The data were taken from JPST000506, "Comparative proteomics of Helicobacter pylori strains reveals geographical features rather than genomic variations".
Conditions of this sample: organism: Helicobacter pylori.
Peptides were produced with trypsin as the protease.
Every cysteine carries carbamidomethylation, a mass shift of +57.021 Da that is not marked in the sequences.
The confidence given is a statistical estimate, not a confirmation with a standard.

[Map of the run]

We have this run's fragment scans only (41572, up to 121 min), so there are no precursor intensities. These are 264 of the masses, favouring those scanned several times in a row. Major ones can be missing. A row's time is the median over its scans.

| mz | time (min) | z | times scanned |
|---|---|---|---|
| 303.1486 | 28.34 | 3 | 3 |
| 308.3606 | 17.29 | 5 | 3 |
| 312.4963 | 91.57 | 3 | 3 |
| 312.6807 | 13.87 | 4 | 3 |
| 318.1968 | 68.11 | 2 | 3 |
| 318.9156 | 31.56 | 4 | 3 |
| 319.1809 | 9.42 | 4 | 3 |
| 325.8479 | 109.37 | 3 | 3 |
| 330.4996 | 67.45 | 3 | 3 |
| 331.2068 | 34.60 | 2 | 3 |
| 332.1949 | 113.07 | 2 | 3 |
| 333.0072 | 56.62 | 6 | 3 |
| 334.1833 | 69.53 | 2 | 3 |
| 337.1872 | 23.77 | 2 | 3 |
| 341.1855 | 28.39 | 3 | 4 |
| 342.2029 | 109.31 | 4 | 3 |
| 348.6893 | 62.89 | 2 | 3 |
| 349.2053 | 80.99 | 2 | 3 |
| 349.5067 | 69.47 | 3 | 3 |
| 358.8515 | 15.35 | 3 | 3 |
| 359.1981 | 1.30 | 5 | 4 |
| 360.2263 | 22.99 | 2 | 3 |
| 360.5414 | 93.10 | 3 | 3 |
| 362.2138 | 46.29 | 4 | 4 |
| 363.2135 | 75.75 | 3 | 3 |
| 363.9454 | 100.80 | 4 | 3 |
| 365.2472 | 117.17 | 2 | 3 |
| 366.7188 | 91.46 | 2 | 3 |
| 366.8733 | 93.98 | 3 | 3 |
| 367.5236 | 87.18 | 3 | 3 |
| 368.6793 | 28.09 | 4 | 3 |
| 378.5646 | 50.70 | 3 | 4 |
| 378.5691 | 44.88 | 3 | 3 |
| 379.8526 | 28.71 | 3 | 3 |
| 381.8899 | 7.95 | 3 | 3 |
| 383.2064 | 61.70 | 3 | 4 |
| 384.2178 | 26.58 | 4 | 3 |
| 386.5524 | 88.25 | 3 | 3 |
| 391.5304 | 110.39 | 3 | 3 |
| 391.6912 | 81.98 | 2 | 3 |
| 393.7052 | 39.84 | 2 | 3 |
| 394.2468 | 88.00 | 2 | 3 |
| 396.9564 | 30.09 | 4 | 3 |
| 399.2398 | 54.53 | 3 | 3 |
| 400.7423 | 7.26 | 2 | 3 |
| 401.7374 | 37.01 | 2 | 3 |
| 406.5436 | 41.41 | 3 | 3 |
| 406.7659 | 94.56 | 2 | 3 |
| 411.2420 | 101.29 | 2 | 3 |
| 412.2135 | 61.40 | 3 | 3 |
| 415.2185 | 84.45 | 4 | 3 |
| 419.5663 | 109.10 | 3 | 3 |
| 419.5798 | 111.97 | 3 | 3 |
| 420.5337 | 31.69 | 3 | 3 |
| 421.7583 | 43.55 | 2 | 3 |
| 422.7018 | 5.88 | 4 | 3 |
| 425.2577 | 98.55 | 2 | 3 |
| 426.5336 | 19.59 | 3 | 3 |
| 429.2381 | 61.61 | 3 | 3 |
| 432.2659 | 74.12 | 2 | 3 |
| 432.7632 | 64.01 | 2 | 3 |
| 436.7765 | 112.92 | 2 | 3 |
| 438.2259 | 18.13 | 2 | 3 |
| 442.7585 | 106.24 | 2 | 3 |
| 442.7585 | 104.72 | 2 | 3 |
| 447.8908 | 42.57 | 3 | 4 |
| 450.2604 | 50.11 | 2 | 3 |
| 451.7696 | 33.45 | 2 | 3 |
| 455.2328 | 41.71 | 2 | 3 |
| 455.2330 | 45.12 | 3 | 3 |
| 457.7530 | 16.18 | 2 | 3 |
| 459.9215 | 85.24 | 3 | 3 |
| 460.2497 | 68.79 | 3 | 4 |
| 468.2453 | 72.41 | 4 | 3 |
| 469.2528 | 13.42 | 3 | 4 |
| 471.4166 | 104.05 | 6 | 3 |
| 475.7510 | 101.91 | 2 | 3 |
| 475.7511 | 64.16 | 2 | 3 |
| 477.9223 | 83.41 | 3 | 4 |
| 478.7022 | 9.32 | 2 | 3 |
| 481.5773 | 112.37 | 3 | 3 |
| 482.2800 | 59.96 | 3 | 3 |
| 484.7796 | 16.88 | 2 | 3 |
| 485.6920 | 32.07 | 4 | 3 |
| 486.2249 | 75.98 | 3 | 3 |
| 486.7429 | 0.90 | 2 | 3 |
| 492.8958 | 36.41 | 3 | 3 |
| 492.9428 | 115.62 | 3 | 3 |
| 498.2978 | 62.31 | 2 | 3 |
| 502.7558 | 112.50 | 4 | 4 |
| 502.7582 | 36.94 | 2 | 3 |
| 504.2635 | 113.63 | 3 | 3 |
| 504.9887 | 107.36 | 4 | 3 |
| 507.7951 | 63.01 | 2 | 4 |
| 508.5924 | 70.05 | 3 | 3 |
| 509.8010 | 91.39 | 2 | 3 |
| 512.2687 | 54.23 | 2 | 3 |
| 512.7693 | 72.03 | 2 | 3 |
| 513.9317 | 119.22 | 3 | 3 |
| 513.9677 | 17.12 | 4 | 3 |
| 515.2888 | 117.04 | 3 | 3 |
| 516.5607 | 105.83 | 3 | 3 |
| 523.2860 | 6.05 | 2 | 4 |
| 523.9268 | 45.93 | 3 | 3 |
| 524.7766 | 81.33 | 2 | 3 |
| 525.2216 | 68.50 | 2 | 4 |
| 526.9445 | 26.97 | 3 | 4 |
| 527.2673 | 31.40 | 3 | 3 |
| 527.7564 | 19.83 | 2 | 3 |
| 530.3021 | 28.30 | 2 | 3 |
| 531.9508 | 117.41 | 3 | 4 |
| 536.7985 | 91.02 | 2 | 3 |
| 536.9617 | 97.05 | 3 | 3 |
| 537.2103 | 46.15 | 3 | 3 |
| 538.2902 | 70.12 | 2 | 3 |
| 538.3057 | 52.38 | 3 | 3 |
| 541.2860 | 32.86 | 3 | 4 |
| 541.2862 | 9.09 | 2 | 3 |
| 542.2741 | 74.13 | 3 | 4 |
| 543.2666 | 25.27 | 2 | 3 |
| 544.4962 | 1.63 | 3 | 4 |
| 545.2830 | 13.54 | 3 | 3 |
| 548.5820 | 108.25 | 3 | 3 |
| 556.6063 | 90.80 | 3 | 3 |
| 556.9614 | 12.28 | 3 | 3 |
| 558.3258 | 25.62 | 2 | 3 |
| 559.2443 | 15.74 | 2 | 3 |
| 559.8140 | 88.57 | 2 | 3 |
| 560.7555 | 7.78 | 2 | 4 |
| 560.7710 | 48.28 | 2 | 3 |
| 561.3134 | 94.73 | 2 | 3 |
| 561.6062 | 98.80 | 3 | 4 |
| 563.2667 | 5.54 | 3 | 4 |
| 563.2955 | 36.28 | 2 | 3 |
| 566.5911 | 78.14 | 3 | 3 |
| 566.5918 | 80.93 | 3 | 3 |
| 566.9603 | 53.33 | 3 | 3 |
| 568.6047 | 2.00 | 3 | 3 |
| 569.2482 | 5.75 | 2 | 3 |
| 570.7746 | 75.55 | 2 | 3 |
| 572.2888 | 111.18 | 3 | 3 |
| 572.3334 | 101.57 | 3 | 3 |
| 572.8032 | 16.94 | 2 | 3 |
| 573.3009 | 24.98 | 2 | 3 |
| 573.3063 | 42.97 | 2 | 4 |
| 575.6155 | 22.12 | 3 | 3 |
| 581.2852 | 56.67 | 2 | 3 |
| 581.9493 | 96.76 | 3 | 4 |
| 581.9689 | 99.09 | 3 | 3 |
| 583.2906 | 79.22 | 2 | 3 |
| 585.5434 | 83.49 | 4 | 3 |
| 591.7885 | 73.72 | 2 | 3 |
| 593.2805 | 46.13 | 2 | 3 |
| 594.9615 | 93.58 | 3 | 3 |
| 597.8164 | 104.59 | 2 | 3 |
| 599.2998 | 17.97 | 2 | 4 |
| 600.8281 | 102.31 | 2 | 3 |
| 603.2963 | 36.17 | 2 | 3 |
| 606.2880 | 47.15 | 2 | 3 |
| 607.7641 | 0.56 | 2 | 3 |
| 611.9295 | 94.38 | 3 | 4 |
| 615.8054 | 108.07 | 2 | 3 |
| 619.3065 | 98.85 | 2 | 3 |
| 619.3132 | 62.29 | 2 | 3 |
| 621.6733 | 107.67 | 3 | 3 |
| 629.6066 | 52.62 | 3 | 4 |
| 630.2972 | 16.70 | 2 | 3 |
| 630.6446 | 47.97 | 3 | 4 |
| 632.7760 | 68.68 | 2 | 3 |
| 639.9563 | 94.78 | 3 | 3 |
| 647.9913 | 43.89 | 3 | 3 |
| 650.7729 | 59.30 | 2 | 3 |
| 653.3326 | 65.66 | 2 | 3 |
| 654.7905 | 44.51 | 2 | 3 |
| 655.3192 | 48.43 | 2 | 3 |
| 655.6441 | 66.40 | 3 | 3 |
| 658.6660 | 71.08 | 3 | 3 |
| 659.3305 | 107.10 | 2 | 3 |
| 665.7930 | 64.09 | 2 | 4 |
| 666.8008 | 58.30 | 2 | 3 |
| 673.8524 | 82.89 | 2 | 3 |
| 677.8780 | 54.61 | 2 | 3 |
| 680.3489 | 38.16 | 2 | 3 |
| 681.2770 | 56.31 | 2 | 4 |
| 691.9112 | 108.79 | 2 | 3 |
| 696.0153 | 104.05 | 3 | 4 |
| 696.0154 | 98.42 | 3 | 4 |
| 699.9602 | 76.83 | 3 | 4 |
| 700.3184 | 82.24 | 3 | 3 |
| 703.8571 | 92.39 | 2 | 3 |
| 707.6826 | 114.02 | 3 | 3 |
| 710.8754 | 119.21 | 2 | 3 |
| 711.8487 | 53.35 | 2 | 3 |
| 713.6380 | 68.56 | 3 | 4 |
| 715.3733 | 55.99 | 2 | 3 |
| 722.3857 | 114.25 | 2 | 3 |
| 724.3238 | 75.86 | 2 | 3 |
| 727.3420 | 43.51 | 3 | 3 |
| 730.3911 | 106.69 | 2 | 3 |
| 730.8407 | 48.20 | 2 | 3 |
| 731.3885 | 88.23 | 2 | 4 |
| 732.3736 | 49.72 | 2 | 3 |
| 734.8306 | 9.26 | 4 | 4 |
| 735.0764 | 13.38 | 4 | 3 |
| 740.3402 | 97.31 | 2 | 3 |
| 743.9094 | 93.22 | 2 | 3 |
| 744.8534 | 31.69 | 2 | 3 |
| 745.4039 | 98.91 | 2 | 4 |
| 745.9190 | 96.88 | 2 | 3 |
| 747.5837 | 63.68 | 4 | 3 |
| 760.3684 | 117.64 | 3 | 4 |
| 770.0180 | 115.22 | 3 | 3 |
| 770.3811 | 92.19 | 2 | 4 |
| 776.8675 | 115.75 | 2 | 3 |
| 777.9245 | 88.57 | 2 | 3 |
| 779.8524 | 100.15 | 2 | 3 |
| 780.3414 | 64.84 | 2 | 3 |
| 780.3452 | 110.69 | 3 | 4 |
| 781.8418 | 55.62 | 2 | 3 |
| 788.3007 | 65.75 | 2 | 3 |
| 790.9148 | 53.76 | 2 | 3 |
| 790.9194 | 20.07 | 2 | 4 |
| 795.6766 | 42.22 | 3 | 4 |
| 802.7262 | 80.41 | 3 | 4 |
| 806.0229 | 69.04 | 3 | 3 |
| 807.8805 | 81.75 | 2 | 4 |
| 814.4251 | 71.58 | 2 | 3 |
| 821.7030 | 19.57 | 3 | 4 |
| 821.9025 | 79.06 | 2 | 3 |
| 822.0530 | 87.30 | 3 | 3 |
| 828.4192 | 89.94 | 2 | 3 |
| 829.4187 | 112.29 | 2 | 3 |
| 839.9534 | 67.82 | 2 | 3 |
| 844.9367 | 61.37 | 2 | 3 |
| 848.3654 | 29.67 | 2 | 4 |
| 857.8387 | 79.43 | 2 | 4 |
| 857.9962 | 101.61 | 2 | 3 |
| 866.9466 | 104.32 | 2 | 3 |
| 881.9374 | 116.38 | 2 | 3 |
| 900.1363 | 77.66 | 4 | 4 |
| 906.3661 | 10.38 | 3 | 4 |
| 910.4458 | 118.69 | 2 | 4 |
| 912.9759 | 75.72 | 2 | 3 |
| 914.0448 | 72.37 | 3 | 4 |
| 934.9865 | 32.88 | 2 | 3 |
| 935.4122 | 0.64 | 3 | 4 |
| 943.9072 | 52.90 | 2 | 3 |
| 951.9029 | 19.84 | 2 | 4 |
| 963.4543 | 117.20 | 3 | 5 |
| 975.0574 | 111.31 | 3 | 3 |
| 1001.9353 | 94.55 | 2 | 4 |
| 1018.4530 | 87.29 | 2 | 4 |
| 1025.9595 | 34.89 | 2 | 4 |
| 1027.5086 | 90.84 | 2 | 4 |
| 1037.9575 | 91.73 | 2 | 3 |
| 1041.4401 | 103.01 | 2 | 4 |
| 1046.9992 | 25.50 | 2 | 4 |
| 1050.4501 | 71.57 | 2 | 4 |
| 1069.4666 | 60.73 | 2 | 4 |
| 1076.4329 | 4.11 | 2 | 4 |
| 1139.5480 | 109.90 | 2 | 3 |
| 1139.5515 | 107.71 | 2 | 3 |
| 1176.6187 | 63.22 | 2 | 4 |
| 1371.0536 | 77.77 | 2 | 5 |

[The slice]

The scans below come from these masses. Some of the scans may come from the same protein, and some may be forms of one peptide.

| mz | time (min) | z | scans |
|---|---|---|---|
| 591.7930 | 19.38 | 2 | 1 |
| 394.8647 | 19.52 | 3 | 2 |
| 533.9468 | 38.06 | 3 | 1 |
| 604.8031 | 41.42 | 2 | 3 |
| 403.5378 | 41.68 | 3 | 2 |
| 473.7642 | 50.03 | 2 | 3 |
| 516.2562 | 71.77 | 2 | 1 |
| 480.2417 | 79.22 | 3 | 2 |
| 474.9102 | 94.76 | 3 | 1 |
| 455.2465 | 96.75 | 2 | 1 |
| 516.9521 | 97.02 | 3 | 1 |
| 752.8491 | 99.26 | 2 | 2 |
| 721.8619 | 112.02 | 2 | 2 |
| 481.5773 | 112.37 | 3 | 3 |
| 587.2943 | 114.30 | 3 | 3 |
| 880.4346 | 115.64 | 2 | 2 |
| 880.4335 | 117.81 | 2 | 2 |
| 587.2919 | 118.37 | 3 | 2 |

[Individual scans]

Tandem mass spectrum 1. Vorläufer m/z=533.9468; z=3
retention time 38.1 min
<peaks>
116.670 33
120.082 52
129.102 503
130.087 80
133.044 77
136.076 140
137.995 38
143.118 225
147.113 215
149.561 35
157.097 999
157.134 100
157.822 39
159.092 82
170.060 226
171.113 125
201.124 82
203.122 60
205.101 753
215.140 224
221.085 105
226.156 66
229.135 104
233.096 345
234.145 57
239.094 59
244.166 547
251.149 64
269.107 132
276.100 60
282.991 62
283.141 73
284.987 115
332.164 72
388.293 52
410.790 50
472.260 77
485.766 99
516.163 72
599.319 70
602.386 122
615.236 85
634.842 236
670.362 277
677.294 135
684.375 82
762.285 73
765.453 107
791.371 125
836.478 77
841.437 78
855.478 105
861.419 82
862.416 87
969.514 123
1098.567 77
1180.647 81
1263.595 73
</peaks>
Annotated peaks: no assignments
Putative peptide: no confident match

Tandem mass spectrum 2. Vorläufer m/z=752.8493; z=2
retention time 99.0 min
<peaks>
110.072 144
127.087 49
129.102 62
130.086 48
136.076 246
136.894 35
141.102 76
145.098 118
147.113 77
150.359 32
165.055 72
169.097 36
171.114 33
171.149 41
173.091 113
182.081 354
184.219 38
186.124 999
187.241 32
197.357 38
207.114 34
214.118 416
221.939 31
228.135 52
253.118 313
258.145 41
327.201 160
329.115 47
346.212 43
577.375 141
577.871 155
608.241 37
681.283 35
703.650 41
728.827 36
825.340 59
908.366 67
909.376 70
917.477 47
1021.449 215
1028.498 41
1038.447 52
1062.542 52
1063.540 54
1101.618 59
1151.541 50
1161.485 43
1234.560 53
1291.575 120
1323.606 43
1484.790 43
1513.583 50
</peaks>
Annotated peaks: 182.081 -> y1 +Y; 253.118 -> y2 +A; 1291.575 -> y12; 214.118 -> b2 +NV; 327.201 -> b3 +I; 1038.447 -> b10; 1151.541 -> b11 +L; 1323.606 -> b13 +TA; 1234.560 -> b12-H2O; 186.124 -> a2; 145.098 -> TA-CO internal; 173.091 -> TA internal; 258.145 -> GSL internal; 110.072 -> imm(H); 136.076 -> imm(Y)
Putative peptide: NVIEGDHEGSLTAY
Certainty: 0.80

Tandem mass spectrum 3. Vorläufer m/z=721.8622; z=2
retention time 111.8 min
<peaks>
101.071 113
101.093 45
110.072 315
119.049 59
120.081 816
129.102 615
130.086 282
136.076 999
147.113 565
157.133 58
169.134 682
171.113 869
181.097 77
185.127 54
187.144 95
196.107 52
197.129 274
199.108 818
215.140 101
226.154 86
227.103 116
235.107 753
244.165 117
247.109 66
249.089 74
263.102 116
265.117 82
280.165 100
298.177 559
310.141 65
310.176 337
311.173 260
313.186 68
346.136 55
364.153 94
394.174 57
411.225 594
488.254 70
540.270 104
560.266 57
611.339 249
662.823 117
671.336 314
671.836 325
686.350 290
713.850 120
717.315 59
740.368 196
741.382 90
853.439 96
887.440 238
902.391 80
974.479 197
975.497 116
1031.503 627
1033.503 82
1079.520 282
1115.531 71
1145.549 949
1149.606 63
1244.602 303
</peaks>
Annotated peaks: 147.113 -> y1 +K; 310.176 -> y2 +Y; 411.225 -> y3 +T; 611.339 -> y5 +SI; 740.368 -> y6 +E; 887.440 -> y7 +F; 974.479 -> y8 +S; 1031.503 -> y9 +G; 1145.549 -> y10 +N; 1244.602 -> y11 +V; 671.336 -> y12²⁺ +P; 199.108 -> b2 +TP; 298.177 -> b3 +V; 129.102 -> y1-H2O; 130.086 -> y1-NH3; 662.823 -> y12-NH3²⁺; 181.097 -> b2-H2O; 280.165 -> b3-H2O; 902.391 -> b9-NH3; 1115.531 -> b11-H2O; 171.113 -> a2; 169.134 -> PV-CO internal; 187.144 -> IT-CO internal; 197.129 -> PV internal; 215.140 -> IT internal; 235.107 -> SF internal; 247.109 -> TY-H2O internal; 265.117 -> TY internal; 311.173 -> PVN internal; 346.136 -> SFE-H2O internal; 364.153 -> SFE internal; 120.081 -> imm(F); 136.076 -> imm(Y); 671.836 -> y12²⁺+i
Putative peptide: TPVNGSFESITYK
Certainty: 0.99

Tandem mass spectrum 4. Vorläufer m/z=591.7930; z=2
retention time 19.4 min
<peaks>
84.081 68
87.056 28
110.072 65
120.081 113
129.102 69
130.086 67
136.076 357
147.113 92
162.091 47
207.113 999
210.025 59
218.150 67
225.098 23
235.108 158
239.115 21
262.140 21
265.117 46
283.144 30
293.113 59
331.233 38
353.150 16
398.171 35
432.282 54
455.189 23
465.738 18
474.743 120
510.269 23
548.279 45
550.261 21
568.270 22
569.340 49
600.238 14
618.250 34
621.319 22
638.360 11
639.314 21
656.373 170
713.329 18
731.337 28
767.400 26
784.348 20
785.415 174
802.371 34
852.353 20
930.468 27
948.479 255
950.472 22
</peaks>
Annotated peaks: 147.113 -> y1 +K; 218.150 -> y2 +A; 331.233 -> y3 +L; 432.282 -> y4 +T; 569.340 -> y5 +H; 656.373 -> y6 +S; 785.415 -> y7 +E; 948.479 -> y8 +Y; 474.743 -> y8²⁺; 548.279 -> y9²⁺ +F; 235.108 -> b2 +SF; 398.171 -> b3 +Y; 852.353 -> b7; 129.102 -> y1-H2O; 130.086 -> y1-NH3; 638.360 -> y6-H2O; 767.400 -> y7-H2O; 930.468 -> y8-H2O; 465.738 -> y8-H2O²⁺; 207.113 -> a2; 225.098 -> SH internal; 239.115 -> HT internal; 265.117 -> YE-CO internal; 293.113 -> YE internal; 455.189 -> ESHT internal; 84.081 -> imm(K-NH3); 110.072 -> imm(H); 120.081 -> imm(F); 136.076 -> imm(Y)
Putative peptide: SFYESHTLAK
Certainty: 0.99

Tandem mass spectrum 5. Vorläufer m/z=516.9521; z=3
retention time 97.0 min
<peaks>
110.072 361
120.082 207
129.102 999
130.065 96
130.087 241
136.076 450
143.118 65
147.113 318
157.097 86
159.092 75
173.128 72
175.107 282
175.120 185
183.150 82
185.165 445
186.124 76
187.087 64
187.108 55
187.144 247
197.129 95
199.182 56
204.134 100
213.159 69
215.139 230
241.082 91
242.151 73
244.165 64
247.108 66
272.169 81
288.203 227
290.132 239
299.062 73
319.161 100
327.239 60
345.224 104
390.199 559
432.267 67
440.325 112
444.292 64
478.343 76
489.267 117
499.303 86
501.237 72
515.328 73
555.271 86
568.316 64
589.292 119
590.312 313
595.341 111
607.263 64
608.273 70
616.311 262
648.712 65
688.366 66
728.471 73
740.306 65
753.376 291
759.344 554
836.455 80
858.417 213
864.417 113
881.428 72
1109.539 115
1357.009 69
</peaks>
Annotated peaks: 147.113 -> y1 +K; 319.161 -> y3 +GD; 390.199 -> y4 +A; 489.267 -> y5 +V; 590.312 -> y6 +T; 753.376 -> y7 +Y; 881.428 -> y8 +Q; 1109.539 -> y10 +PM; 555.271 -> y10²⁺; 213.159 -> b2 +LV; 440.325 -> b4 +KV; 129.102 -> y1-H2O; 130.087 -> y1-NH3; 187.087 -> y4-NH3²⁺; 864.417 -> y8-NH3; 185.165 -> a2; 327.239 -> VKV internal; 136.076 -> imm(Y)
Putative peptide: LVKVPMQYTVAGDK
Certainty: 0.98

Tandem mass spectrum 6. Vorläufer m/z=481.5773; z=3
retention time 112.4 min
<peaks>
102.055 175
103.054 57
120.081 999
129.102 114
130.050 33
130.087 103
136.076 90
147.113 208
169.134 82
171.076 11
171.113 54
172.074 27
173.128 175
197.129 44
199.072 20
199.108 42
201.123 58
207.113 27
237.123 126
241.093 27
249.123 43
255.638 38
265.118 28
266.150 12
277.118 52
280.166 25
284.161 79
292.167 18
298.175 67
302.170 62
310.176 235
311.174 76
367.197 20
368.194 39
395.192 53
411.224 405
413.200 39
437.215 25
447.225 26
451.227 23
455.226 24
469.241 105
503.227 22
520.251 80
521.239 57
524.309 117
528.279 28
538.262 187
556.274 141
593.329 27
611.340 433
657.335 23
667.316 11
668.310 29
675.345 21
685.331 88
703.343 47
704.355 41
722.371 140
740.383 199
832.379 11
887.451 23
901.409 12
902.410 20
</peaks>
The same neutral mass as scan 3, in a different charge state. Recurring here: that scan's b2, b3, y1, y2, y3, y5, y6 and y7.
Annotated peaks: 147.113 -> y1 +K; 310.176 -> y2 +Y; 411.224 -> y3 +T; 524.309 -> y4 +I; 611.340 -> y5 +S; 740.383 -> y6 +E; 887.451 -> y7 +F; 199.108 -> b2 +TP; 298.175 -> b3 +V; 469.241 -> b5 +NG; 556.274 -> b6 +S; 703.343 -> b7 +F; 832.379 -> b8 +E; 129.102 -> y1-H2O; 130.087 -> y1-NH3; 292.167 -> y2-H2O; 593.329 -> y5-H2O; 722.371 -> y6-H2O; 280.166 -> b3-H2O; 395.192 -> b4-NH3; 451.227 -> b5-H2O; 538.262 -> b6-H2O; 685.331 -> b7-H2O; 901.409 -> b9-H2O; 171.113 -> a2; 528.279 -> a6; 675.345 -> a7; 169.134 -> PV-CO internal; 172.074 -> NG internal; 173.128 -> SI-CO internal; 197.129 -> PV internal; 201.123 -> SI internal; 237.123 -> TY-CO internal; 249.123 -> FE-CO internal; 265.118 -> TY internal; 277.118 -> FE internal; 284.161 -> SIT-H2O internal; 302.170 -> SIT internal; 311.174 -> PVN internal; 368.194 -> PVNG internal; 455.226 -> PVNGS internal; 102.055 -> imm(E); 120.081 -> imm(F); 136.076 -> imm(Y)
Putative peptide: TPVNGSFESITYK
Certainty: 0.99

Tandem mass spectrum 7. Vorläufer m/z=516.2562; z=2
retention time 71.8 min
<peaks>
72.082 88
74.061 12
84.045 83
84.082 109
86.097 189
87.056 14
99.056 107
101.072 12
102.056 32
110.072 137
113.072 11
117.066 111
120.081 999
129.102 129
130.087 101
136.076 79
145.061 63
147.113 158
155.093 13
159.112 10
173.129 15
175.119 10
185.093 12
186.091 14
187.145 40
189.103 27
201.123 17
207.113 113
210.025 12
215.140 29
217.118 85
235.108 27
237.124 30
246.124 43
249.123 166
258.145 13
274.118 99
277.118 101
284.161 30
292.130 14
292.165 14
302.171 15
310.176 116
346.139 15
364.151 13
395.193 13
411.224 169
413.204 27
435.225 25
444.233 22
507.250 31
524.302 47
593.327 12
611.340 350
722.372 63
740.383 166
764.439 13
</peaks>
Compared with scan 3, this peptide measures about 411.21 Da lighter. Recurring here: scan 3's y1, y2, y3, y5 and y6.
Annotated peaks: 147.113 -> y1 +K; 310.176 -> y2 +Y; 411.224 -> y3 +T; 611.340 -> y5 +SI; 740.383 -> y6 +E; 444.233 -> y7²⁺ +F; 145.061 -> b2 +GS; 292.130 -> b3 +F; 129.102 -> y1-H2O; 130.087 -> y1-NH3; 292.165 -> y2-H2O; 593.327 -> y5-H2O; 722.372 -> y6-H2O; 435.225 -> y7-H2O²⁺; 274.118 -> b3-H2O; 117.066 -> a2; 507.250 -> precursor-H2O²⁺; 173.129 -> SI-CO internal; 187.145 -> IT-CO internal; 201.123 -> SI internal; 207.113 -> SF-CO internal; 215.140 -> IT internal; 235.108 -> SF internal; 249.123 -> FE-CO internal; 277.118 -> FE internal; 284.161 -> SIT-H2O internal; 302.171 -> SIT internal; 346.139 -> SFE-H2O internal; 364.151 -> SFE internal; 74.061 -> imm(T); 84.045 -> imm(E-H2O); 84.082 -> imm(K-NH3); 86.097 -> imm(L/I); 102.056 -> imm(E); 120.081 -> imm(F); 136.076 -> imm(Y)
Putative peptide: GSFESITYK
Certainty: 0.99

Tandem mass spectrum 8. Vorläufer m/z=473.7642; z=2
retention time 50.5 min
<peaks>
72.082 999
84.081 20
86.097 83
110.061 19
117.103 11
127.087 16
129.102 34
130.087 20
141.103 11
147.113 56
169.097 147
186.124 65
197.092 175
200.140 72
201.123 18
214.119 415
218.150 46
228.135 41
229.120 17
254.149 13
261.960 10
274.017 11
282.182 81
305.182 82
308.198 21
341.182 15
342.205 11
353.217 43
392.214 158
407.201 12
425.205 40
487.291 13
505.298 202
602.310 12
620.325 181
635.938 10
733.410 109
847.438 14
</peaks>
Annotated peaks: 147.113 -> y1 +K; 218.150 -> y2 +A; 305.182 -> y3 +S; 392.214 -> y4 +S; 505.298 -> y5 +L; 620.325 -> y6 +D; 733.410 -> y7 +L; 214.119 -> b2 +VN; 129.102 -> y1-H2O; 130.087 -> y1-NH3; 200.140 -> y2-H2O; 201.123 -> y2-NH3; 487.291 -> y5-H2O; 602.310 -> y6-H2O; 197.092 -> b2-NH3; 425.205 -> b4-NH3; 186.124 -> a2; 228.135 -> NL internal; 229.120 -> LD internal; 342.205 -> LDL internal; 72.082 -> imm(V); 84.081 -> imm(K-NH3); 86.097 -> imm(L/I)
Putative peptide: VNLDLSSAK
Certainty: 0.99

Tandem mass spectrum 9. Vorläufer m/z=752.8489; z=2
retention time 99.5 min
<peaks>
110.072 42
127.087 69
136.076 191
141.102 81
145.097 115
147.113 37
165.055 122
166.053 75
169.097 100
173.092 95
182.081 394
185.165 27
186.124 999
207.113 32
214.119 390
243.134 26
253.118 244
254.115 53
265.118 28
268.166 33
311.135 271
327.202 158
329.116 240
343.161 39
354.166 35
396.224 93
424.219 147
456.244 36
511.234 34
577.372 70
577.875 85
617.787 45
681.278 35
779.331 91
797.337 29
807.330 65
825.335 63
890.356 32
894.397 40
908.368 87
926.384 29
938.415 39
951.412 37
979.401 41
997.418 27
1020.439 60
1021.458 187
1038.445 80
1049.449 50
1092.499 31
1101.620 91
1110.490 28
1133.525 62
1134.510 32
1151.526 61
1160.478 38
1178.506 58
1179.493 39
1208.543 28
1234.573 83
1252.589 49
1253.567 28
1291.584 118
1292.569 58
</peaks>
Annotated peaks: 182.081 -> y1 +Y; 253.118 -> y2 +A; 354.166 -> y3 +T; 1049.449 -> y10; 1178.506 -> y11 +E; 1291.584 -> y12 +I; 214.119 -> b2 +NV; 327.202 -> b3 +I; 456.244 -> b4 +E; 894.397 -> b8; 951.412 -> b9 +G; 1038.445 -> b10 +S; 1151.526 -> b11 +L; 1252.589 -> b12 +T; 1160.478 -> y11-H2O; 1020.439 -> b10-H2O; 1133.525 -> b11-H2O; 1134.510 -> b11-NH3; 1234.573 -> b12-H2O; 617.787 -> b12-H2O²⁺; 186.124 -> a2; 145.097 -> TA-CO internal; 173.092 -> TA internal; 243.134 -> IE internal; 110.072 -> imm(H); 136.076 -> imm(Y)
Putative peptide: NVIEGDHEGSLTAY
Certainty: 0.99

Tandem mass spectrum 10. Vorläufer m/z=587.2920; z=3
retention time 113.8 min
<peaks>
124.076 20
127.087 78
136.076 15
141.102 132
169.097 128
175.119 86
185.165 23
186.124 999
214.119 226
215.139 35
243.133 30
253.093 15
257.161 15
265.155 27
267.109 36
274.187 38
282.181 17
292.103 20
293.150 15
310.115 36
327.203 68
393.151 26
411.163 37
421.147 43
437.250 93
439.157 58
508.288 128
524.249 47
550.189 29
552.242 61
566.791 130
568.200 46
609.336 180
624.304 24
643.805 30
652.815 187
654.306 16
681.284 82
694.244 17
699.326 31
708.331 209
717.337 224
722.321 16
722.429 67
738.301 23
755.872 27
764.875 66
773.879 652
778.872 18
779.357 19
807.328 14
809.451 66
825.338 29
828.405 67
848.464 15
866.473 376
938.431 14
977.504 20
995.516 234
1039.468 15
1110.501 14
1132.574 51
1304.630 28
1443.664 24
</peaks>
Compared with scan 9, the neutral mass is about 255.17 Da heavier. The peaks in common include scan 9's b2 and b3. Shifted by that mass: that scan's y1 to 437.250 (y3 here), y2 to 508.288 (y4 here), y3 to 609.336 (y5 here), y10 to 1304.630 (y12 here).
Annotated peaks: 175.119 -> y1 +R; 274.187 -> y2 +V; 437.250 -> y3 +Y; 508.288 -> y4 +A; 609.336 -> y5 +T; 809.451 -> y7 +SL; 866.473 -> y8 +G; 995.516 -> y9 +E; 1132.574 -> y10 +H; 566.791 -> y10²⁺; 624.304 -> y11²⁺ +D; 1304.630 -> y12 +G; 652.815 -> y12²⁺; 717.337 -> y13²⁺ +E; 773.879 -> y14²⁺ +I; 214.119 -> b2 +NV; 327.203 -> b3 +I; 257.161 -> y2-NH3; 848.464 -> y8-H2O; 977.504 -> y9-H2O; 643.805 -> y12-H2O²⁺; 708.331 -> y13-H2O²⁺; 764.875 -> y14-H2O²⁺; 186.124 -> a2; 215.139 -> LT internal; 243.133 -> IE internal; 253.093 -> DH internal; 267.109 -> HE internal; 310.115 -> GDH internal; 411.163 -> HEGS internal; 439.157 -> EGDH internal; 136.076 -> imm(Y)
Putative peptide: NVIEGDHEGSLTAYVR
Certainty: 0.99

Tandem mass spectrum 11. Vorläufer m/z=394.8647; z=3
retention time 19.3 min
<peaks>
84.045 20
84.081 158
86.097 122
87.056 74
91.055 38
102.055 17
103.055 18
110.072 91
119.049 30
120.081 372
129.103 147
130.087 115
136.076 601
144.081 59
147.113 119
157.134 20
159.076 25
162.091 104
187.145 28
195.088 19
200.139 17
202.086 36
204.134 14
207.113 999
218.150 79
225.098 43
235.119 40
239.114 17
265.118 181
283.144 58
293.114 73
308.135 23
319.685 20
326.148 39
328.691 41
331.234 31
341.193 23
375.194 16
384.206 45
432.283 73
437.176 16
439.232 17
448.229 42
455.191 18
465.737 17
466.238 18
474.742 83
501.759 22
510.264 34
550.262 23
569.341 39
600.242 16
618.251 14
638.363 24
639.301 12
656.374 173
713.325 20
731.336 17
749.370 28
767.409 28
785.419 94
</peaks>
Same neutral mass as scan 4, in a different charge state and at about the same time. Shared peaks include that scan's y1, y2, y3, y4, y5, y6, y7 and y8²⁺.
Annotated peaks: 147.113 -> y1 +K; 218.150 -> y2 +A; 331.234 -> y3 +L; 432.283 -> y4 +T; 569.341 -> y5 +H; 656.374 -> y6 +S; 328.691 -> y6²⁺; 785.419 -> y7 +E; 474.742 -> y8²⁺ +Y; 129.103 -> y1-H2O; 130.087 -> y1-NH3; 200.139 -> y2-H2O; 638.363 -> y6-H2O; 319.685 -> y6-H2O²⁺; 767.409 -> y7-H2O; 384.206 -> y7-H2O²⁺; 465.737 -> y8-H2O²⁺; 207.113 -> a2; 225.098 -> SH internal; 239.114 -> HT internal; 265.118 -> YE-CO internal; 293.114 -> YE internal; 308.135 -> SHT-H2O internal; 326.148 -> SHT internal; 439.232 -> SHTL internal; 455.191 -> ESHT internal; 84.045 -> imm(E-H2O); 84.081 -> imm(K-NH3); 86.097 -> imm(L/I); 102.055 -> imm(E); 110.072 -> imm(H); 120.081 -> imm(F); 136.076 -> imm(Y); 466.238 -> y8-H2O²⁺+i
Putative peptide: SFYESHTLAK
Certainty: 0.99

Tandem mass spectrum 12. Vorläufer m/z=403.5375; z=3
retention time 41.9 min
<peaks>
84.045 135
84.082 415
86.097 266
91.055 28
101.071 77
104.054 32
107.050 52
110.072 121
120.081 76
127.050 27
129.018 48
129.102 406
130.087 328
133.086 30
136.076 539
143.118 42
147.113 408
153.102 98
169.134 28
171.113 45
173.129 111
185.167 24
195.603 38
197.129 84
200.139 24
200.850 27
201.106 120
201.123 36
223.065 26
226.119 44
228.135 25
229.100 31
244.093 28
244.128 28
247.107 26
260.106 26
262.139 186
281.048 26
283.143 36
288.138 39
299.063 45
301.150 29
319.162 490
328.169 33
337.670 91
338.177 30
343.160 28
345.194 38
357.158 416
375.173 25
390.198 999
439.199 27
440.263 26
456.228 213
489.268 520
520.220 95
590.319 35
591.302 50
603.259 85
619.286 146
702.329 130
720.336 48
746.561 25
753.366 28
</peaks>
Relative to scan 5, the neutral mass is about 340.24 Da lighter. The peaks in common include scan 5's y1, y3, y4, y5 and y6.
Annotated peaks: 147.113 -> y1 +K; 262.139 -> y2 +D; 319.162 -> y3 +G; 390.198 -> y4 +A; 195.603 -> y4²⁺; 489.268 -> y5 +V; 590.319 -> y6 +T; 197.129 -> b2 +VP; 328.169 -> b3 +M; 456.228 -> b4 +Q; 619.286 -> b5 +Y; 720.336 -> b6 +T; 129.102 -> y1-H2O; 130.087 -> y1-NH3; 244.128 -> y2-H2O; 301.150 -> y3-H2O; 439.199 -> b4-NH3; 702.329 -> b6-H2O; 169.134 -> a2; 143.118 -> VA-CO internal; 171.113 -> VA internal; 173.129 -> TV-CO internal; 201.106 -> PM-CO internal; 201.123 -> TV internal; 228.135 -> VAG internal; 229.100 -> PM internal; 244.093 -> AGD internal; 260.106 -> MQ internal; 343.160 -> VAGD internal; 357.158 -> PMQ internal; 520.220 -> PMQY internal; 84.045 -> imm(Q-NH3); 84.082 -> imm(K-NH3); 101.071 -> imm(Q); 104.054 -> imm(M); 136.076 -> imm(Y)
Putative peptide: VPMQYTVAGDK
Certainty: 0.99

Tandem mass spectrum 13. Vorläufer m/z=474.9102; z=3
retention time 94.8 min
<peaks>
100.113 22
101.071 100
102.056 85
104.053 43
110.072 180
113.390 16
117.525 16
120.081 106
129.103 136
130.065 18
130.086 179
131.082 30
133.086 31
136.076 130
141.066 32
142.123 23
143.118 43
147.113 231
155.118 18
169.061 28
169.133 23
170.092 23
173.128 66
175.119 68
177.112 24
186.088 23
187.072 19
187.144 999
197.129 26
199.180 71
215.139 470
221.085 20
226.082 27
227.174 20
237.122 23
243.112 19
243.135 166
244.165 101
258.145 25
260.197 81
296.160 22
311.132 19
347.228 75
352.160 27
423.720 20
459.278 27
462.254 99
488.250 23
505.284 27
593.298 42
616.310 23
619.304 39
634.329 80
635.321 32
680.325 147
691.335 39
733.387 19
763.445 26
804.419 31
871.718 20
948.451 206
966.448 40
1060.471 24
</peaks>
Annotated peaks: 147.113 -> y1 +K; 260.197 -> y2 +L; 347.228 -> y3 +S; 462.254 -> y4 +D; 593.298 -> y5 +M; 680.325 -> y6 +S; 966.448 -> y10; 215.139 -> b2 +TL; 129.103 -> y1-H2O; 130.086 -> y1-NH3; 948.451 -> y10-H2O; 197.129 -> b2-H2O; 187.144 -> a2; 169.061 -> EG-H2O internal; 187.072 -> EG internal; 199.180 -> LL-CO internal; 227.174 -> LL internal; 243.135 -> LE internal; 102.056 -> imm(E); 104.053 -> imm(M)
Putative peptide: TLLEGASASMDSLK
Certainty: 0.99

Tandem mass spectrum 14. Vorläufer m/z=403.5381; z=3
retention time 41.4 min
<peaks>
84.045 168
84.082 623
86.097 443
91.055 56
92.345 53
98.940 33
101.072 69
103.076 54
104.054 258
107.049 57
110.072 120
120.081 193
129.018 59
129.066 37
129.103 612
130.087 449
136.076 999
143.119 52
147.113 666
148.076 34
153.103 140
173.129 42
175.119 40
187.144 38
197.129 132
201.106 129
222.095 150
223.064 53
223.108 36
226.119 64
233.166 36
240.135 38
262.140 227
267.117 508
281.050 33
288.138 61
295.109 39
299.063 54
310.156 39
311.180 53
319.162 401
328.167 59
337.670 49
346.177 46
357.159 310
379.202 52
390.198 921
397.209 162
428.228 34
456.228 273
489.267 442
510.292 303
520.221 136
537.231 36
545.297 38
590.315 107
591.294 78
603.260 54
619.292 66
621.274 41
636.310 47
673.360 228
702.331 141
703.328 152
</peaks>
Same precursor as scan 12. Recurring here: scan 12's b4, b5, y1, y2, y3, y4, y5 and y6.
Annotated peaks: 147.113 -> y1 +K; 262.140 -> y2 +D; 319.162 -> y3 +G; 390.198 -> y4 +A; 489.267 -> y5 +V; 590.315 -> y6 +T; 197.129 -> b2 +VP; 328.167 -> b3 +M; 456.228 -> b4 +Q; 619.292 -> b5 +Y; 129.103 -> y1-H2O; 130.087 -> y1-NH3; 310.156 -> b3-H2O; 702.331 -> b6-H2O; 591.294 -> a5; 129.066 -> AG internal; 357.159 -> PMQ internal; 520.221 -> PMQY internal; 621.274 -> PMQYT internal; 84.045 -> imm(Q-NH3); 84.082 -> imm(K-NH3); 101.072 -> imm(Q); 104.054 -> imm(M); 136.076 -> imm(Y)
Putative peptide: VPMQYTVAGDK
Certainty: 0.99

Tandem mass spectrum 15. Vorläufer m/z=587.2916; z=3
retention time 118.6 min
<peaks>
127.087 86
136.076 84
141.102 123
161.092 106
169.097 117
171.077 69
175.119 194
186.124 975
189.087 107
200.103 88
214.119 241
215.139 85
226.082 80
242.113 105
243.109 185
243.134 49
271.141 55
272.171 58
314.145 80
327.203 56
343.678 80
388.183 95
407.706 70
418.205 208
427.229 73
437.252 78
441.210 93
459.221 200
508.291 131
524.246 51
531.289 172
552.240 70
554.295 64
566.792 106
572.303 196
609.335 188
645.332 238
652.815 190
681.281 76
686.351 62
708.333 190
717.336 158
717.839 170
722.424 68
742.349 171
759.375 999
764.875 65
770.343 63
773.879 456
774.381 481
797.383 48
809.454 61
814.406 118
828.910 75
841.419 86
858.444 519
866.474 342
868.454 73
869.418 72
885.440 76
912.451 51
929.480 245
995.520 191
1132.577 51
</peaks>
The same precursor as scan 10, but 5 min later. The peaks in common include scan 10's y7, y8, y9, y10, y10²⁺, y12²⁺, y13²⁺ and y14²⁺.
Annotated peaks: 175.119 -> y1 +R; 437.252 -> y3 +YV; 508.291 -> y4 +A; 609.335 -> y5 +T; 722.424 -> y6 +L; 809.454 -> y7 +S; 866.474 -> y8 +G; 995.520 -> y9 +E; 1132.577 -> y10 +H; 566.792 -> y10²⁺; 652.815 -> y12²⁺ +GD; 717.336 -> y13²⁺ +E; 773.879 -> y14²⁺ +I; 214.119 -> b2 +NV; 327.203 -> b3 +I; 708.333 -> y13-H2O²⁺; 764.875 -> y14-H2O²⁺; 814.406 -> y15-H2O²⁺; 186.124 -> a2; 136.076 -> imm(Y); 717.839 -> y13²⁺+i; 774.381 -> y14²⁺+i
Putative peptide: NVIEGDHEGSLTAYVR
Certainty: 0.99

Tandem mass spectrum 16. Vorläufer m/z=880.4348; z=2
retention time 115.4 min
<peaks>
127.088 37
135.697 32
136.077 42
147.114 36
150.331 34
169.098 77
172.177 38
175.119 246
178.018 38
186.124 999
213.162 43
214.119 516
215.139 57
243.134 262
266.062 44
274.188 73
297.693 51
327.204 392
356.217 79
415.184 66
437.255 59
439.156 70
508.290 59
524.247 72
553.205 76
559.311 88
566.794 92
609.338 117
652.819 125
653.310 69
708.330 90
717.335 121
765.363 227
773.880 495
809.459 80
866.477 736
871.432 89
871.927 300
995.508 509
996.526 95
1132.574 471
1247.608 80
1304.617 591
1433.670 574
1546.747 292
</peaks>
The same neutral mass as scan 10, at another charge, but 2 min later. Recurring here: that scan's y8, y9, y10, y10²⁺, y12, y12²⁺, y13²⁺ and y14²⁺.
Annotated peaks: 175.119 -> y1 +R; 274.188 -> y2 +V; 437.255 -> y3 +Y; 508.290 -> y4 +A; 609.338 -> y5 +T; 809.459 -> y7 +SL; 866.477 -> y8 +G; 995.508 -> y9 +E; 1132.574 -> y10 +H; 566.794 -> y10²⁺; 1247.608 -> y11 +D; 1304.617 -> y12 +G; 652.819 -> y12²⁺; 1433.670 -> y13 +E; 717.335 -> y13²⁺; 1546.747 -> y14 +I; 773.880 -> y14²⁺; 214.119 -> b2 +NV; 327.204 -> b3 +I; 765.363 -> b7; 708.330 -> y13-H2O²⁺; 653.310 -> b13-H2O²⁺; 186.124 -> a2; 871.432 -> precursor-H2O²⁺; 871.927 -> precursor-NH3²⁺; 213.162 -> VI internal; 215.139 -> LT internal; 243.134 -> IE internal; 415.184 -> IEGD internal; 439.156 -> EGDH internal; 136.077 -> imm(Y)
Putative peptide: NVIEGDHEGSLTAYVR
Certainty: 0.99

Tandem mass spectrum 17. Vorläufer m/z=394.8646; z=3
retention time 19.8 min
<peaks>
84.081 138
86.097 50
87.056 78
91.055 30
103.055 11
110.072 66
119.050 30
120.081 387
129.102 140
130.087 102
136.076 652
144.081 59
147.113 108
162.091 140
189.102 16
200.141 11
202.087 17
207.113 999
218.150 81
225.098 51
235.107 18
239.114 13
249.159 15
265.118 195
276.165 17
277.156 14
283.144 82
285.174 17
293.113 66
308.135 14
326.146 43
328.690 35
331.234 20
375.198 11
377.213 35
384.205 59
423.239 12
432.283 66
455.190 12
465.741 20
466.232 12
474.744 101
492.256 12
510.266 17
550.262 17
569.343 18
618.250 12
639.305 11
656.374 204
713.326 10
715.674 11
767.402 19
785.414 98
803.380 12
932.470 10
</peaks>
The same precursor as scan 11. The peaks in common include that scan's y2, y3, y4, y5, y6, y6²⁺, y7 and y8²⁺.
Annotated peaks: 147.113 -> y1 +K; 218.150 -> y2 +A; 331.234 -> y3 +L; 432.283 -> y4 +T; 569.343 -> y5 +H; 285.174 -> y5²⁺; 656.374 -> y6 +S; 328.690 -> y6²⁺; 785.414 -> y7 +E; 474.744 -> y8²⁺ +Y; 235.107 -> b2 +SF; 129.102 -> y1-H2O; 130.087 -> y1-NH3; 200.141 -> y2-H2O; 276.165 -> y5-H2O²⁺; 767.402 -> y7-H2O; 384.205 -> y7-H2O²⁺; 465.741 -> y8-H2O²⁺; 466.232 -> y8-NH3²⁺; 207.113 -> a2; 225.098 -> SH internal; 239.114 -> HT internal; 265.118 -> YE-CO internal; 293.113 -> YE internal; 308.135 -> SHT-H2O internal; 326.146 -> SHT internal; 455.190 -> ESHT internal; 84.081 -> imm(K-NH3); 86.097 -> imm(L/I); 110.072 -> imm(H); 120.081 -> imm(F); 136.076 -> imm(Y)
Putative peptide: SFYESHTLAK
Certainty: 0.99

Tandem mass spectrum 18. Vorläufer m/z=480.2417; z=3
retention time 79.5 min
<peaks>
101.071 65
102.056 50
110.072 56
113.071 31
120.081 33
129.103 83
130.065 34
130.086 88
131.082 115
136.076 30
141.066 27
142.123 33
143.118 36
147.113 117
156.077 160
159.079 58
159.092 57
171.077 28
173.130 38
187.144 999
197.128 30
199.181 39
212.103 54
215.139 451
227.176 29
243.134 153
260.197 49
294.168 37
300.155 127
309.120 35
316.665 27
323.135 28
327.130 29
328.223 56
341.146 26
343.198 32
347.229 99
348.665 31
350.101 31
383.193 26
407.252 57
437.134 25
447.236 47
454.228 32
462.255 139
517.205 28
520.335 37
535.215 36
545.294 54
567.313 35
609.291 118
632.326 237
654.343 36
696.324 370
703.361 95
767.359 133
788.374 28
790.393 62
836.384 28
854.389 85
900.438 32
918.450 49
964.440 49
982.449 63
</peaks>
Compared with scan 13, the neutral mass is about 15.99 Da heavier. Recurring here: that scan's b2, y1, y2, y3 and y4. Shifted by that mass: that scan's y5 to 609.291, y6 to 696.324, y10 to 982.449.
Annotated peaks: 147.113 -> y1 +K; 260.197 -> y2 +L; 347.229 -> y3 +S; 462.255 -> y4 +D; 609.291 -> y5 +M(ox); 696.324 -> y6 +S; 348.665 -> y6²⁺; 767.359 -> y7 +A; 854.389 -> y8 +S; 982.449 -> y10 +GA; 215.139 -> b2 +TL; 328.223 -> b3 +L; 129.103 -> y1-H2O; 130.086 -> y1-NH3; 545.294 -> y5-CH4SO; 632.326 -> y6-CH4SO; 316.665 -> y6-CH4SO²⁺; 703.361 -> y7-CH4SO; 790.393 -> y8-CH4SO; 836.384 -> y8-H2O; 918.450 -> y10-CH4SO; 964.440 -> y10-H2O; 197.128 -> b2-H2O; 567.313 -> b6-H2O; 654.343 -> b7-H2O; 187.144 -> a2; 199.181 -> LL-CO internal; 227.176 -> LL internal; 243.134 -> LE internal; 300.155 -> LEG internal; 350.101 -> SM(ox)D internal; 437.134 -> SM(ox)DS internal; 102.056 -> imm(E)
Putative peptide: TLLEGASASM(ox)DSLK
Certainty: 0.99

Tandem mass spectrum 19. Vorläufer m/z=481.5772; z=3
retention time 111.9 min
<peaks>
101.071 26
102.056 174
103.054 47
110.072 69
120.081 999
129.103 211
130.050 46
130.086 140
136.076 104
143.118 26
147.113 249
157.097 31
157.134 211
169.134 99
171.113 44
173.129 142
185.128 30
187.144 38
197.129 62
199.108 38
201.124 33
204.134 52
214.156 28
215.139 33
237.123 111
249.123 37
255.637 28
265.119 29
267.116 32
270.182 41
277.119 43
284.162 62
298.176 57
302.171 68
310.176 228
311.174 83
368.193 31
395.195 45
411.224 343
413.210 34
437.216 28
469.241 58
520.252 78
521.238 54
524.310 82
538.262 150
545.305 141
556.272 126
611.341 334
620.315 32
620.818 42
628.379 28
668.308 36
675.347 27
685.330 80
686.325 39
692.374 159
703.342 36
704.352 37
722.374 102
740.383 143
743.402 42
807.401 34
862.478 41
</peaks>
The same neutral mass as scan 3, in a different charge state and at about the same time. The peaks in common include that scan's b2, b3, y1, y2, y3, y5 and y6.
Annotated peaks: 147.113 -> y1 +K; 310.176 -> y2 +Y; 411.224 -> y3 +T; 524.310 -> y4 +I; 611.341 -> y5 +S; 740.383 -> y6 +E; 199.108 -> b2 +TP; 298.176 -> b3 +V; 469.241 -> b5 +NG; 556.272 -> b6 +S; 703.342 -> b7 +F; 129.103 -> y1-H2O; 130.086 -> y1-NH3; 722.374 -> y6-H2O; 395.195 -> b4-NH3; 538.262 -> b6-H2O; 685.330 -> b7-H2O; 171.113 -> a2; 270.182 -> a3; 675.347 -> a7; 169.134 -> PV-CO internal; 173.129 -> SI-CO internal; 187.144 -> IT-CO internal; 197.129 -> PV internal; 201.124 -> SI internal; 215.139 -> IT internal; 237.123 -> TY-CO internal; 249.123 -> FE-CO internal; 265.119 -> TY internal; 277.119 -> FE internal; 284.162 -> SIT-H2O internal; 302.171 -> SIT internal; 311.174 -> PVN internal; 368.193 -> PVNG internal; 102.056 -> imm(E); 120.081 -> imm(F); 136.076 -> imm(Y)
Putative peptide: TPVNGSFESITYK
Certainty: 0.99

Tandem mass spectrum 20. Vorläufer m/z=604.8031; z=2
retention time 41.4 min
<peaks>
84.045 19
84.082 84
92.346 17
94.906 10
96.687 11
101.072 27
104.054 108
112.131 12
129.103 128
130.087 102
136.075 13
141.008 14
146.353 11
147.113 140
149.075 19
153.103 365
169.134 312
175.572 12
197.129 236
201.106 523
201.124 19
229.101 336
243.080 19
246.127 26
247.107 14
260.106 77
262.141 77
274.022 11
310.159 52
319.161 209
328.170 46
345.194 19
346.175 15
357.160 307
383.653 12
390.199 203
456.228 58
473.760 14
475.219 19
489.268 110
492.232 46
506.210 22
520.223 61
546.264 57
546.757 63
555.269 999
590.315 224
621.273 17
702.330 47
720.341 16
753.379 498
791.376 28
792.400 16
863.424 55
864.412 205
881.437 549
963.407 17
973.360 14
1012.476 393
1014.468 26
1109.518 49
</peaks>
The same neutral mass as scan 14, at another charge and at about the same time. Shared peaks include that scan's b3, b4, y1, y2, y3, y4, y5 and y6.
Annotated peaks: 147.113 -> y1 +K; 262.141 -> y2 +D; 319.161 -> y3 +G; 390.199 -> y4 +A; 489.268 -> y5 +V; 590.315 -> y6 +T; 753.379 -> y7 +Y; 881.437 -> y8 +Q; 1012.476 -> y9 +M; 555.269 -> y10²⁺ +P; 197.129 -> b2 +VP; 328.170 -> b3 +M; 456.228 -> b4 +Q; 720.341 -> b6 +YT; 129.103 -> y1-H2O; 130.087 -> y1-NH3; 863.424 -> y8-H2O; 864.412 -> y8-NH3; 546.264 -> y10-H2O²⁺; 546.757 -> y10-NH3²⁺; 310.159 -> b3-H2O; 702.330 -> b6-H2O; 169.134 -> a2; 201.106 -> PM-CO internal; 201.124 -> TV internal; 229.101 -> PM internal; 260.106 -> MQ internal; 357.160 -> PMQ internal; 520.223 -> PMQY internal; 621.273 -> PMQYT internal; 84.045 -> imm(Q-NH3); 84.082 -> imm(K-NH3); 101.072 -> imm(Q); 104.054 -> imm(M); 136.075 -> imm(Y)
Putative peptide: VPMQYTVAGDK
Certainty: 0.99

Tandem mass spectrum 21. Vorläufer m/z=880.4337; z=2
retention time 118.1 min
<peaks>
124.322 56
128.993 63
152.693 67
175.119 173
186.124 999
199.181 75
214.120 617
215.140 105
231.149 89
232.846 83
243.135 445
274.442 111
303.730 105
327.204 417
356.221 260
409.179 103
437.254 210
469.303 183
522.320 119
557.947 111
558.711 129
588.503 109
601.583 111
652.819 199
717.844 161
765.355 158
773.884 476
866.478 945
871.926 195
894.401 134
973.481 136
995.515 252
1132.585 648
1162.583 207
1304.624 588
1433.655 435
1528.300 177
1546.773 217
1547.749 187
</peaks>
Same neutral mass as scan 15, in a different charge state. Shared peaks include that scan's b3, y1, y3, y8, y9, y10, y12²⁺ and y14²⁺.
Annotated peaks: 175.119 -> y1 +R; 437.254 -> y3 +YV; 866.478 -> y8; 995.515 -> y9 +E; 1132.585 -> y10 +H; 1304.624 -> y12 +GD; 652.819 -> y12²⁺; 1433.655 -> y13 +E; 1546.773 -> y14 +I; 773.884 -> y14²⁺; 214.120 -> b2 +NV; 327.204 -> b3 +I; 765.355 -> b7; 894.401 -> b8 +E; 186.124 -> a2; 871.926 -> precursor-NH3²⁺; 215.140 -> LT internal; 243.135 -> IE internal
Putative peptide: NVIEGDHEGSLTAYVR
Certainty: 0.99

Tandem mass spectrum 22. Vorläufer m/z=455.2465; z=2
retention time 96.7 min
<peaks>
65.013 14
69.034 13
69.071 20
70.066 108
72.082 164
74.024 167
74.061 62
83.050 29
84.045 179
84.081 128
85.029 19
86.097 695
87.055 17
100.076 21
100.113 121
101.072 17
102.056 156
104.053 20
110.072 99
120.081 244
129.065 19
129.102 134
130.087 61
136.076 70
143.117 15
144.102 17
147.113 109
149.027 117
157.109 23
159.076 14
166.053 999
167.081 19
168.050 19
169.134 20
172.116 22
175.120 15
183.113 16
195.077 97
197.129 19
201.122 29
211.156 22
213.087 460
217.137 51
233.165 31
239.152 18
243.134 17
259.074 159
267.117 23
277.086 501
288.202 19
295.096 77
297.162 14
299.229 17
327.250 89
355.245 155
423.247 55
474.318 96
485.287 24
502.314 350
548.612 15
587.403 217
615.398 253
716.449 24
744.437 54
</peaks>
Annotated peaks: 166.053 -> y1 +M(ox); 295.096 -> y2 +E; 355.245 -> b3 +RVV; 502.314 -> b4 +F; 615.398 -> b5 +L; 744.437 -> b6 +E; 277.086 -> y2-H2O; 239.152 -> b2-NH3; 485.287 -> b4-NH3; 327.250 -> a3; 474.318 -> a4; 587.403 -> a5; 716.449 -> a6; 423.247 -> precursor-CH4SO²⁺; 243.134 -> LE internal; 72.082 -> imm(V); 84.045 -> imm(E-H2O); 86.097 -> imm(L/I); 102.056 -> imm(E); 104.053 -> imm(M); 120.081 -> imm(F)
Putative peptide: RVVFLEM(ox)
Certainty: 0.95

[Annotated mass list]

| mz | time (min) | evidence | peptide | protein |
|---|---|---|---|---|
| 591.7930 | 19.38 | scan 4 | SFYESHTLAK | fabD |
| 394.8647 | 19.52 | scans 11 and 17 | SFYESHTLAK | fabD |
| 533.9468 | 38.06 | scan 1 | unknown | - |
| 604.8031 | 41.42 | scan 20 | VPMQYTVAGDK | Polyisoprenoid-binding protein (A0A0L0QDQ7) |
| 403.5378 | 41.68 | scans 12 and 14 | VPMQYTVAGDK | Polyisoprenoid-binding protein (A0A0L0QDQ7) |
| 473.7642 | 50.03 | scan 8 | VNLDLSSAK | Polyisoprenoid-binding protein (A0A0L0QDQ7) |
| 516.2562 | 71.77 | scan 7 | GSFESITYK | Polyisoprenoid-binding protein (A0A0L0QDQ7) |
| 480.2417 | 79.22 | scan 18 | TLLEGASASM(ox)DSLK | Polyisoprenoid-binding protein (A0A0L0QDQ7) |
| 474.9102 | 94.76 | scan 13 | TLLEGASASMDSLK | Polyisoprenoid-binding protein (A0A0L0QDQ7) |
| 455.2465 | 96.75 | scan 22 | RVVFLEM(ox) | fabD |
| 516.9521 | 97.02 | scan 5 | LVKVPMQYTVAGDK | Polyisoprenoid-binding protein (A0A0L0QDQ7) |
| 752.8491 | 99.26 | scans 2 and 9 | NVIEGDHEGSLTAY | Polyisoprenoid-binding protein (A0A0L0QDQ7) |
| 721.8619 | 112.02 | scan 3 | TPVNGSFESITYK | Polyisoprenoid-binding protein (A0A0L0QDQ7) |
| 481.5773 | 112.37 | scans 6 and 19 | TPVNGSFESITYK | Polyisoprenoid-binding protein (A0A0L0QDQ7) |
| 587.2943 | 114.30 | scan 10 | NVIEGDHEGSLTAYVR | Polyisoprenoid-binding protein (A0A0L0QDQ7) |
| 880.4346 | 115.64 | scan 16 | NVIEGDHEGSLTAYVR | Polyisoprenoid-binding protein (A0A0L0QDQ7) |
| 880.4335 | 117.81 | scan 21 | NVIEGDHEGSLTAYVR | Polyisoprenoid-binding protein (A0A0L0QDQ7) |
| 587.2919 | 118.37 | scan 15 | NVIEGDHEGSLTAYVR | Polyisoprenoid-binding protein (A0A0L0QDQ7) |

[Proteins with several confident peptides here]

- Scans 3, 5, 6, 7, 8, 9, 10, 12, 13, 14, 15, 16, 18, 19, 20 and 21: 8 peptides of Polyisoprenoid-binding protein (F7218_01010, A0A0L0QDQ7). These scans cover residues 18-26, 38-50, 60-73, 104-119 and 124-137 of its 184 residues. Scan 2 may belong here too.
- Scans 4, 11, 17 and 22: 2 peptides of Malonyl CoA-acyl carrier protein transacylase (fabD, A0ABD6HIH2). These scans cover residues 20-29 and 187-193 of its 309 residues.